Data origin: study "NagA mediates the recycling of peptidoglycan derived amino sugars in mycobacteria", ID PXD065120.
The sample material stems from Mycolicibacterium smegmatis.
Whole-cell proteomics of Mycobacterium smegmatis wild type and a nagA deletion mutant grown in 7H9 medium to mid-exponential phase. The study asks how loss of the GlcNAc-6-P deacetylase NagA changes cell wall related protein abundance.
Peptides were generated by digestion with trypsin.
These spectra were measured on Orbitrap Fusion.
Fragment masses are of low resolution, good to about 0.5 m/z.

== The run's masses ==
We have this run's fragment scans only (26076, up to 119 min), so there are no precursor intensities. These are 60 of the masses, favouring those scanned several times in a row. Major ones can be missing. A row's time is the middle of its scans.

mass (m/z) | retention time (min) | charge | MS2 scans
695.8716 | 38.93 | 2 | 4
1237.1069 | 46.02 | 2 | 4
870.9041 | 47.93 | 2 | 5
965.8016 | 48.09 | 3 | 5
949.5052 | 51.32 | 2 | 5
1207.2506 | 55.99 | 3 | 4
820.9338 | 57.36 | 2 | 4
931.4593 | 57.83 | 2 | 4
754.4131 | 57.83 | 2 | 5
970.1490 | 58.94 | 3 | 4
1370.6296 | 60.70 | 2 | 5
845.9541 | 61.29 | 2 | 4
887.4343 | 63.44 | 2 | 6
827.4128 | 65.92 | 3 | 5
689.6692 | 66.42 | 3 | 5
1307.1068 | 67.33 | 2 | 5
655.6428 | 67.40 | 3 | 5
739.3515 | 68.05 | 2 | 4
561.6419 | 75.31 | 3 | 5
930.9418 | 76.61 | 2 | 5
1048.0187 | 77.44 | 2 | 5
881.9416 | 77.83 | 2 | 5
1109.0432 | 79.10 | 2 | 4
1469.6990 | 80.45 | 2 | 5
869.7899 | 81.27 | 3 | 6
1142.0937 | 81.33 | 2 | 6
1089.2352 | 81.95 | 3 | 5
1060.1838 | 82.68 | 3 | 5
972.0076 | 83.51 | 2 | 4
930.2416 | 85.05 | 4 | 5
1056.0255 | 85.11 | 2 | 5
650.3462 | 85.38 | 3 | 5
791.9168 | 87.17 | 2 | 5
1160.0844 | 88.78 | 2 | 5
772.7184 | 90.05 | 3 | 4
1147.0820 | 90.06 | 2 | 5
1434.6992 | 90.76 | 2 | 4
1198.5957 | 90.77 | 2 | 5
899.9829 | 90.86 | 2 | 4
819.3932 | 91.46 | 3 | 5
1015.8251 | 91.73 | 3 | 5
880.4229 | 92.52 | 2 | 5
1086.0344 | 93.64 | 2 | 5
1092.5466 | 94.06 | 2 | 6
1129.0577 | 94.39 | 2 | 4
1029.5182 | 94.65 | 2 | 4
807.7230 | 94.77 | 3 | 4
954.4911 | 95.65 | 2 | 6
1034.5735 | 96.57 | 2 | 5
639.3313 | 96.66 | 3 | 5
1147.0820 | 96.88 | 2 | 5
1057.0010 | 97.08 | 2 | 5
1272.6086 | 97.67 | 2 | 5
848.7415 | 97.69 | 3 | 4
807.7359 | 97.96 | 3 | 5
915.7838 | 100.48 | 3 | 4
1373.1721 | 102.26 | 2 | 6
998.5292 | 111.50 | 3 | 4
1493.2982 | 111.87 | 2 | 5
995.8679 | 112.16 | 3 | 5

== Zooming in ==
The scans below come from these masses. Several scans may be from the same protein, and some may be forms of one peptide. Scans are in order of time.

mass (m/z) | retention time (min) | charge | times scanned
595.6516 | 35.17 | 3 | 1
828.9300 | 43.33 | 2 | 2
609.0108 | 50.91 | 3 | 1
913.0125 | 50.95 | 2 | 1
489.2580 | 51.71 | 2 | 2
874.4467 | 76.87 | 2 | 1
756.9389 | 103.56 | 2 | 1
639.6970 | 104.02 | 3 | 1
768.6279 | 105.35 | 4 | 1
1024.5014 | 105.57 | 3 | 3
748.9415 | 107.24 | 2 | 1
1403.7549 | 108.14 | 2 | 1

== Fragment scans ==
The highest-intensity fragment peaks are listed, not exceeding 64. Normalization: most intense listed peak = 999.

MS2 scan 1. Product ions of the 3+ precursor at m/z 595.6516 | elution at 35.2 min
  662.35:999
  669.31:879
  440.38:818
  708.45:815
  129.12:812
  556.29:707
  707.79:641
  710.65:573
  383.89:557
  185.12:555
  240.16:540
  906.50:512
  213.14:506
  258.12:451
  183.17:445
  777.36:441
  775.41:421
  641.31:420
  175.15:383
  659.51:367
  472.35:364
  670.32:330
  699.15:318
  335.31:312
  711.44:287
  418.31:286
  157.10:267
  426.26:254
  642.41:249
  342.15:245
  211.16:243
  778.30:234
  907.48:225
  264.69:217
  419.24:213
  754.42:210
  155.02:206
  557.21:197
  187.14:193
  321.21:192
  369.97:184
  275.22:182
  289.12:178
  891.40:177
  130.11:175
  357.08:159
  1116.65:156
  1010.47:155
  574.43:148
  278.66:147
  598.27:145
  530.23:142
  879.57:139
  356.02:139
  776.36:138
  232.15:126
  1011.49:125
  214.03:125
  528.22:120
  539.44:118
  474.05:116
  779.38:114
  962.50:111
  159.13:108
Proposed peptides:
  FRDHIPLMIGGSGEKK (98%)
Identified fragments: 129.12: y1-18 | 275.22: y2 | 278.66: b4(2+) | 335.31: b5(2+) | 383.89: b6(2+) | 440.38: b7(2+) | 556.29: b4 | 557.21: b4 isotope | 662.35: y7 | 669.31: b5 | 670.32: b5 isotope | 775.41: y8 | 776.36: y8 isotope | 879.57: b7 | 906.50: y9 | 907.48: y9 isotope | 1010.47: b8 | 1011.49: b8 isotope | 1116.65: y11

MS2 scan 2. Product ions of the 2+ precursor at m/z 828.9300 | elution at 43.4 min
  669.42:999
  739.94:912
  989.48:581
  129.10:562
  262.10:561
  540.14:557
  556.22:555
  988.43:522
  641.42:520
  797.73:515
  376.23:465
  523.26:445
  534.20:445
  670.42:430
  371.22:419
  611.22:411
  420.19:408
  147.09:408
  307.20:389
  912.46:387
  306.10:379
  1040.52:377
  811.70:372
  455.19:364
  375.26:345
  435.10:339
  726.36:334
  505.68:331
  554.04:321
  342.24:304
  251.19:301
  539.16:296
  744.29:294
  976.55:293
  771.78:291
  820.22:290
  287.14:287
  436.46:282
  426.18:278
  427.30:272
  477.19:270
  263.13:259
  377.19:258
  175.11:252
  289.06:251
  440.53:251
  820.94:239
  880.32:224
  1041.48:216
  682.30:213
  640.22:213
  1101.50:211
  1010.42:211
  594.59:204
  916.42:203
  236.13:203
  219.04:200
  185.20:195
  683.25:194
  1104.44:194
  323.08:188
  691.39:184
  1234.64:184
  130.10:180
Compared with scan 1, this peptide measures about 128.09 Da lighter. The peaks in common include scan 1's b4, b5 and b8. Shifted by that mass: that scan's y2 to 147.09 (y1 here), y7 to 534.20 (y6 here), y11 to 988.43 (y10 here).
Proposed peptides:
  FRDHIPLMIGGSGEK (99%)
Identified fragments: 129.10: y1-18 | 147.09: y1 | 287.14: b2-17 | 420.19: y4 | 477.19: y5 | 534.20: y6 | 539.16: b4-17 | 556.22: b4 | 669.42: b5 | 670.42: b5 isotope | 691.39: b13(2+) | 820.22: precursor-18(2+) | 988.43: y10 | 1010.42: b8 | 1101.50: y11

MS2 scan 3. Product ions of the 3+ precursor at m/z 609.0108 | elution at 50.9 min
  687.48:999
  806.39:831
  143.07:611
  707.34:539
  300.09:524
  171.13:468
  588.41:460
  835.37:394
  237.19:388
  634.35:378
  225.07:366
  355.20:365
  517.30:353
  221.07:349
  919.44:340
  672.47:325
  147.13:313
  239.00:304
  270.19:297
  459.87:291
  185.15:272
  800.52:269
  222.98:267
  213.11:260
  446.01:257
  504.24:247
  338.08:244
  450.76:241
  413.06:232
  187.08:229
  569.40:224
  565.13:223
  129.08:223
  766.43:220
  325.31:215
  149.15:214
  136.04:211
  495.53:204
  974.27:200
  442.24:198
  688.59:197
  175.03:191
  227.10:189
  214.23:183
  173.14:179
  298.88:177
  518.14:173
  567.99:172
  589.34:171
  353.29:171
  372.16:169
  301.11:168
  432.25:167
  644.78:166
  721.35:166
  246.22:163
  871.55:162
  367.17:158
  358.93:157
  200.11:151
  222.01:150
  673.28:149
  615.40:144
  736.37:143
Proposed peptides:
  VHTAGSVGGSTAIVAASLVK (99%)
Identified fragments: 129.08: y1-18 | 147.13: y1 | 237.19: b2 | 246.22: y2 | 355.20: b8(2+) | 504.24: b12-18(2+) | 517.30: y5 | 588.41: y6 | 589.34: y6 isotope | 634.35: b7-18 | 687.48: y7 | 688.59: y7 isotope | 766.43: b9 | 800.52: y8 | 871.55: y9

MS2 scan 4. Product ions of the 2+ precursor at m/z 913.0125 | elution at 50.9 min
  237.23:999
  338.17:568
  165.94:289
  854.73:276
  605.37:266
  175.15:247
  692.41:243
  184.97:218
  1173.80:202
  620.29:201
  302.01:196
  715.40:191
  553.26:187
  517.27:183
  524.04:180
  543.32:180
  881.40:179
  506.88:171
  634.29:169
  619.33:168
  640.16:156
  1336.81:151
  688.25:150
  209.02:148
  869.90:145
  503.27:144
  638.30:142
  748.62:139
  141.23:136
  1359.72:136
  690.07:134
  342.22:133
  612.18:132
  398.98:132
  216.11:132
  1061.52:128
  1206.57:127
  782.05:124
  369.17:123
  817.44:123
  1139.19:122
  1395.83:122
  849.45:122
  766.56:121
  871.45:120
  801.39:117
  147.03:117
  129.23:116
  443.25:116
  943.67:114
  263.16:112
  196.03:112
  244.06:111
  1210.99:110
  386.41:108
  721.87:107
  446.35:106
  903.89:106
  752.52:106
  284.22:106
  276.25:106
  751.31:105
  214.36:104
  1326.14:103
Same neutral mass as scan 3, at another charge and at about the same time. The peaks in common include scan 3's b2, b9, y1, y5 and y9.
Proposed peptides:
  VHTAGSVGGSTAIVAASLVK (99%)
Identified fragments: 147.03: y1 | 209.02: a2 | 237.23: b2 | 338.17: b3 | 342.22: y3-17 | 446.35: y4 | 517.27: y5 | 553.26: b6 | 634.29: b7-18 | 766.56: b9 | 871.45: y9 | 903.89: precursor-18(2+) | 1173.80: y13 | 1359.72: y15

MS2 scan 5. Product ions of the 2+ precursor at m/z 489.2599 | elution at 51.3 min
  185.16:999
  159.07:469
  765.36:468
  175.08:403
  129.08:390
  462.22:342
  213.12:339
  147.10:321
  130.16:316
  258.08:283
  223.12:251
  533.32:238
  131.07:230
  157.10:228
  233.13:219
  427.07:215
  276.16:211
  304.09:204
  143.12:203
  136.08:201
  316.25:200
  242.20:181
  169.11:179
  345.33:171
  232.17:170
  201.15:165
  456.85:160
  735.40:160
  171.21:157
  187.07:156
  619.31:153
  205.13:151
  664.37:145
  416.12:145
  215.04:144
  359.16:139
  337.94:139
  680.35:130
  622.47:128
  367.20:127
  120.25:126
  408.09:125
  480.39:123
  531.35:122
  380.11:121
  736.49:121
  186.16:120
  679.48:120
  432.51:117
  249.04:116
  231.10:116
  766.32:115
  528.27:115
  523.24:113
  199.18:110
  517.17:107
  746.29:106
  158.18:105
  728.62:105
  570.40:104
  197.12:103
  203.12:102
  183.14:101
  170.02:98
Proposed peptides:
  VLTMAWEK (99%)
Identified fragments: 129.08: y1-18 | 147.10: y1 | 159.07: Imm-W | 185.16: a2 | 213.12: b2 | 276.16: y2 | 462.22: y3 | 480.39: precursor-18(2+) | 533.32: y4 | 664.37: y5 | 765.36: y6 | 766.32: y6 isotope

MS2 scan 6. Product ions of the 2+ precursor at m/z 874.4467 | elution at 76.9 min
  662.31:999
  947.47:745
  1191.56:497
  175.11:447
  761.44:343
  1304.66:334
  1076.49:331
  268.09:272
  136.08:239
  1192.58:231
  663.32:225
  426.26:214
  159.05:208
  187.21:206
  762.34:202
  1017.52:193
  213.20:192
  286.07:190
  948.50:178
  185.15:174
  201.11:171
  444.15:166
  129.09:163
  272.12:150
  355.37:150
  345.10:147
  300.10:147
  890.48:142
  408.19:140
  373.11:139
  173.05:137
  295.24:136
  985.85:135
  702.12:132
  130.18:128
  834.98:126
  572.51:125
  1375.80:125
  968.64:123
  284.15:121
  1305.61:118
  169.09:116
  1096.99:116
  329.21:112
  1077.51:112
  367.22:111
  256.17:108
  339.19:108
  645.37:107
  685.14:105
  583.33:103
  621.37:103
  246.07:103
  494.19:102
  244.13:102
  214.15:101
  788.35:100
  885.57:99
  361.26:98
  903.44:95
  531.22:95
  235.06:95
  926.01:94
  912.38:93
Proposed peptides:
  ATLSALDEGEVPSGFVR (99%)
Identified fragments: 173.05: b2 | 175.11: y1 | 256.17: y2-18 | 268.09: b3-18 | 286.07: b3 | 345.10: a4 | 373.11: b4 | 426.26: b5-18 | 444.15: b5 | 662.31: y6 | 663.32: y6 isotope | 761.44: y7 | 762.34: y7 isotope | 788.35: y15(2+) | 890.48: y8 | 947.47: y9 | 948.50: y9 isotope | 1076.49: y10 | 1077.51: y10 isotope | 1191.56: y11 | 1192.58: y11 isotope | 1304.66: y12 | 1305.61: y12 isotope | 1375.80: y13

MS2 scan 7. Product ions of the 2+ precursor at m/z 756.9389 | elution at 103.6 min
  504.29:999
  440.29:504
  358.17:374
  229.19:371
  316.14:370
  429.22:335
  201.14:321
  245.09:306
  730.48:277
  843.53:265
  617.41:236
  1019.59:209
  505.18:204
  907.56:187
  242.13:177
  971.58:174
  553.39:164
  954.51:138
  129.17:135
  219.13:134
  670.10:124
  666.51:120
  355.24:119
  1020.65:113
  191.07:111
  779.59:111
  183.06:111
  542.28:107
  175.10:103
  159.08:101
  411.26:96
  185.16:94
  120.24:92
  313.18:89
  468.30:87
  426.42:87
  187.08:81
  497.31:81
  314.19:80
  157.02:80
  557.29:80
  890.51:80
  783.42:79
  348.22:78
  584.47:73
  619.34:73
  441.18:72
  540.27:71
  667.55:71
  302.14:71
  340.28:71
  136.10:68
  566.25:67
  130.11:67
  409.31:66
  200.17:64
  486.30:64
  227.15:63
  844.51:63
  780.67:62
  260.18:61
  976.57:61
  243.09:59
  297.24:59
Proposed peptides:
  LDEALQIILPM[+15.9949]LK (99%)
Identified fragments: 129.17: y1-18 | 201.14: a2 | 229.19: b2 | 242.13: y2-18 | 260.18: y2 | 340.28: b3-18 | 358.17: b3 | 411.26: b4-18 | 429.22: b4 | 504.29: y4 | 505.18: y4 isotope | 542.28: b5 | 617.41: y5 | 730.48: y6 | 783.42: b7 | 843.53: y7 | 844.51: y7 isotope | 971.58: y8

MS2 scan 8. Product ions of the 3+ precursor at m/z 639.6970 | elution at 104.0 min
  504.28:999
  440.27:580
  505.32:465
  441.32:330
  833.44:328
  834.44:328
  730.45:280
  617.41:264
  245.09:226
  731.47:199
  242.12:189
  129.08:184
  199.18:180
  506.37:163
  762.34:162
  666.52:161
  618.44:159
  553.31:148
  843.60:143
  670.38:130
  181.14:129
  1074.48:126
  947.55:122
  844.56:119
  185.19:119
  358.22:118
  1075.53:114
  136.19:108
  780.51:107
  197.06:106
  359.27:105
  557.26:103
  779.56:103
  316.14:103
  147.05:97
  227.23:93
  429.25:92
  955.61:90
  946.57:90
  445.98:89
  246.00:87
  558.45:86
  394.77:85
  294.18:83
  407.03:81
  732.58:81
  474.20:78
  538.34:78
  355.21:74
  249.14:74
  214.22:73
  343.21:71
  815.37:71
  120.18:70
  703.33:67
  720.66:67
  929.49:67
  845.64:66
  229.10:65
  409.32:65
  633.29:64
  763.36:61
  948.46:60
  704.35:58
Compared with scan 7, the neutral mass is about 404.21 Da heavier. Recurring here: scan 7's y4, y5, y6 and y7. Moved by the same mass: that scan's b2 to 633.29 (b5 here), b3 to 762.34 (b6 here), b4 to 833.44 (b7 here), b5 to 946.57 (b8 here).
Proposed peptides:
  FEKLDEALQIILPM[+15.9949]LK (99%)
Identified fragments: 129.08: y1-18 | 147.05: y1 | 242.12: y2-18 | 249.14: a2 | 474.20: b8(2+) | 504.28: y4 | 617.41: y5 | 633.29: b5 | 730.45: y6 | 762.34: b6 | 763.36: b6 isotope | 815.37: b7-18 | 833.44: b7 | 843.60: y7 | 929.49: b8-17 | 946.57: b8 | 1074.48: b9

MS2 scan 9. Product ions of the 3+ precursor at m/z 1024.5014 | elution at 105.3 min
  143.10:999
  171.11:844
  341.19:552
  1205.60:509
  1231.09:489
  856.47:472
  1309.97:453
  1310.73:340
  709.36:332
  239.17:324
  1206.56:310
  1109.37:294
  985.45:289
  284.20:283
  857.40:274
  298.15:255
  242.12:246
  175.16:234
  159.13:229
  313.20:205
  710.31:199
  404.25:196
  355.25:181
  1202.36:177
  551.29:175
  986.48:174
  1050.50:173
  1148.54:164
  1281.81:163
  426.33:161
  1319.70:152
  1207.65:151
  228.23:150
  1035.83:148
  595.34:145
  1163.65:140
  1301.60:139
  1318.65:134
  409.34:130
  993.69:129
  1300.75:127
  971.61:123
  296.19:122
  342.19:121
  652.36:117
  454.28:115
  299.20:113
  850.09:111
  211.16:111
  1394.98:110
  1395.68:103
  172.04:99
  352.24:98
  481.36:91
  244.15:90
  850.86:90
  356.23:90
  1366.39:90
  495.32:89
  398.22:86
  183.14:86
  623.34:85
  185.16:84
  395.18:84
Proposed peptides:
  AVLGLGTGWFELEHDQLGYEFGTFTQR (99%)
Identified fragments: 143.10: a2 | 159.13: Imm-W | 171.11: b2 | 175.16: y1 | 284.20: b3 | 313.20: a4 | 341.19: b4 | 355.25: y6(2+) | 404.25: y3 | 426.33: a5 | 454.28: b5 | 551.29: y4 | 652.36: y5 | 709.36: y6 | 710.31: y6 isotope | 850.09: y14(2+) | 856.47: y7 | 857.40: y7 isotope | 985.45: y8 | 986.48: y8 isotope | 1109.37: y18(2+) | 1148.54: y9 | 1202.36: y19(2+) or b22-17(2+) | 1205.60: y10 | 1206.56: y10 isotope | 1300.75: y22-18(2+) or y11-18 | 1301.60: y11-17 | 1309.97: y22(2+) | 1318.65: y11 | 1366.39: y23(2+) | 1394.98: y24(2+)

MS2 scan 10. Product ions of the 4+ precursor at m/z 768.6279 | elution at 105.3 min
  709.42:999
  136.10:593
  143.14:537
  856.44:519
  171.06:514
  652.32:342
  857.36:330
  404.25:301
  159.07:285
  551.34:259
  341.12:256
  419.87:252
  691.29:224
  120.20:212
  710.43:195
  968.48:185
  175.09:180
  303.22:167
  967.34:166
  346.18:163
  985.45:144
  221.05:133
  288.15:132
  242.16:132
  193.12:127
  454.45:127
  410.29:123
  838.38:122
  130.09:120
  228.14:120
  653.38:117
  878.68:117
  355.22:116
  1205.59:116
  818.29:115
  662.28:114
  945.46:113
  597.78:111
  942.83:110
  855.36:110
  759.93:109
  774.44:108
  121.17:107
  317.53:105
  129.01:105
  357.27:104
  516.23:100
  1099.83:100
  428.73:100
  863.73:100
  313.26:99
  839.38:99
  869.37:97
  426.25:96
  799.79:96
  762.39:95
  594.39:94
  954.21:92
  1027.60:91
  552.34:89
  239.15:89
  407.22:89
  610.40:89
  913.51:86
The same neutral mass as scan 9, at another charge and at about the same time. Shared peaks include scan 9's y3, y4, y5, y6, y6(2+), y7, y8 and y10.
Proposed peptides:
  AVLGLGTGWFELEHDQLGYEFGTFTQR (99%)
Identified fragments: 120.20: Imm-F | 136.10: Imm-Y | 143.14: a2 | 159.07: Imm-W | 171.06: b2 | 175.09: y1 | 303.22: y2 | 313.26: a4 | 341.12: b4 | 355.22: y6(2+) | 404.25: y3 | 426.25: a5 | 551.34: y4 | 552.34: y4 isotope | 594.39: b7-18 | 652.32: y5 | 653.38: y5 isotope | 709.42: y6 | 710.43: y6 isotope | 838.38: y7-18 | 856.44: y7 | 857.36: y7 isotope | 968.48: y8-17 | 985.45: y8 | 1205.59: y10

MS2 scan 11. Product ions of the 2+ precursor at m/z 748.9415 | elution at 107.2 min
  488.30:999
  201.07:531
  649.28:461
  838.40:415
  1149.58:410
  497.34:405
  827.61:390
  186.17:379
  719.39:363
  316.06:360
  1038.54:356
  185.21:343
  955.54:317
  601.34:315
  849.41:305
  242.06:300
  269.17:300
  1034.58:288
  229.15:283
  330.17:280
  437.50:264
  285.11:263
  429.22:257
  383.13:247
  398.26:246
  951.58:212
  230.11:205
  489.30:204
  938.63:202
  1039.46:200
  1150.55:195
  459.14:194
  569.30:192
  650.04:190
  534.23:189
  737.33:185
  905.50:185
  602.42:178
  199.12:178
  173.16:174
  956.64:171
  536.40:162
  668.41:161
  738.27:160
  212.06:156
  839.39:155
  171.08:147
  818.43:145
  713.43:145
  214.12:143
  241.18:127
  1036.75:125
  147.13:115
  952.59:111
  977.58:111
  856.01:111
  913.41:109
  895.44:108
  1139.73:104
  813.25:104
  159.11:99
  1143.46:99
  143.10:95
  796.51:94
Compared with scan 7, the neutral mass is about 15.99 Da lighter. Shared peaks include scan 7's b2 and b4. Shifted by that mass: scan 7's y4 to 488.30, y5 to 601.34, y7 to 827.61, y8 to 955.54.
Proposed peptides:
  LDEALQIILPMLK (99%)
Identified fragments: 147.13: y1 | 201.07: a2 | 229.15: b2 | 330.17: a3 | 429.22: b4 | 488.30: y4 | 489.30: y4 isotope | 601.34: y5 | 827.61: y7 | 938.63: y8-17 | 955.54: y8 | 956.64: y8 isotope | 1139.73: y10

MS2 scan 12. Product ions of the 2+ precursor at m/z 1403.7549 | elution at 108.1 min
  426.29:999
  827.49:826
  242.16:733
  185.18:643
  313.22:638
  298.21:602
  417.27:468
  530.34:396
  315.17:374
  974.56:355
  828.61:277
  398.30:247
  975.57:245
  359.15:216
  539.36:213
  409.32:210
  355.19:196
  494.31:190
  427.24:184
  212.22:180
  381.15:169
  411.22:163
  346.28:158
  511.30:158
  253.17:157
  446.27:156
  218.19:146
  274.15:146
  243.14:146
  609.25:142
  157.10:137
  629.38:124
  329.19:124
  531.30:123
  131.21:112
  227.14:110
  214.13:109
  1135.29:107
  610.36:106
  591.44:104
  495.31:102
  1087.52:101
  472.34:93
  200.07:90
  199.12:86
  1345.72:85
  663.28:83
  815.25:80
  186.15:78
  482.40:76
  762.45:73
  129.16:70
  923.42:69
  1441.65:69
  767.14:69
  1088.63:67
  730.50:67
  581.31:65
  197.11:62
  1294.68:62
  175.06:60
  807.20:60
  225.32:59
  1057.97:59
Proposed peptides:
  LALQIPNFSYGTGVEELFPTVIAQAK (99%)
Identified fragments: 129.16: y1-18 | 157.10: a2 | 185.18: b2 | 200.07: y2-18 | 218.19: y2 | 298.21: b3 | 329.19: y3-17 | 346.28: y3 | 398.30: a4 | 409.32: b4-17 | 417.27: y4 | 426.29: b4 | 427.24: b4 isotope | 511.30: a5 | 530.34: y5 | 531.30: y5 isotope | 539.36: b5 | 629.38: y6 | 730.50: y7 | 827.49: y8 | 828.61: y8 isotope | 974.56: y9 | 975.57: y9 isotope | 1087.52: y10 | 1088.63: y10 isotope | 1345.72: y12

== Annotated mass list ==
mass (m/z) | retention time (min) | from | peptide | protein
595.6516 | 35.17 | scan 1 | FRDHIPLMIGGSGEKK | Luciferase-like oxidoreductase (I7FMR4)
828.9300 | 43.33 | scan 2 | FRDHIPLMIGGSGEK | Luciferase-like oxidoreductase (I7FMR4)
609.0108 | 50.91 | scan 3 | VHTAGSVGGSTAIVAASLVK | Acetyl-CoA acetyltransferase (A0R4R1)
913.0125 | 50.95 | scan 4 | VHTAGSVGGSTAIVAASLVK | Acetyl-CoA acetyltransferase (A0R4R1)
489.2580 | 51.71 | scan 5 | VLTMAWEK | Acetyl-CoA acetyltransferase (A0R4R1)
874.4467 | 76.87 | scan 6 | ATLSALDEGEVPSGFVR | cynT
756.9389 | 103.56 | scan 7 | LDEALQIILPM[+15.9949]LK | Luciferase-like oxidoreductase (I7FMR4)
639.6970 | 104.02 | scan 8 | FEKLDEALQIILPM[+15.9949]LK | Luciferase-like oxidoreductase (I7FMR4)
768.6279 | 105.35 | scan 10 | AVLGLGTGWFELEHDQLGYEFGTFTQR | Luciferase-like oxidoreductase (I7FMR4)
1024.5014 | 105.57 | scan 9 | AVLGLGTGWFELEHDQLGYEFGTFTQR | Luciferase-like oxidoreductase (I7FMR4)
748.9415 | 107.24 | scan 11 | LDEALQIILPMLK | Luciferase-like oxidoreductase (I7FMR4)
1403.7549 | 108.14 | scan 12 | LALQIPNFSYGTGVEELFPTVIAQAK | Luciferase-like oxidoreductase (I7FMR4)

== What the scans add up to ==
- Scans 1, 2, 7, 8, 9, 10, 11 and 12: 6 peptides of Luciferase-like oxidoreductase (MSMEI_3535, I7FMR4). These scans cover residues 5-30, 108-150 and 172-187 of its 309 residues.
- Scans 3, 4 and 5: 2 peptides of Acetyl-CoA acetyltransferase (MSMEG_5923, A0R4R1). These scans cover residues 82-101 and 108-115 of its 392 residues.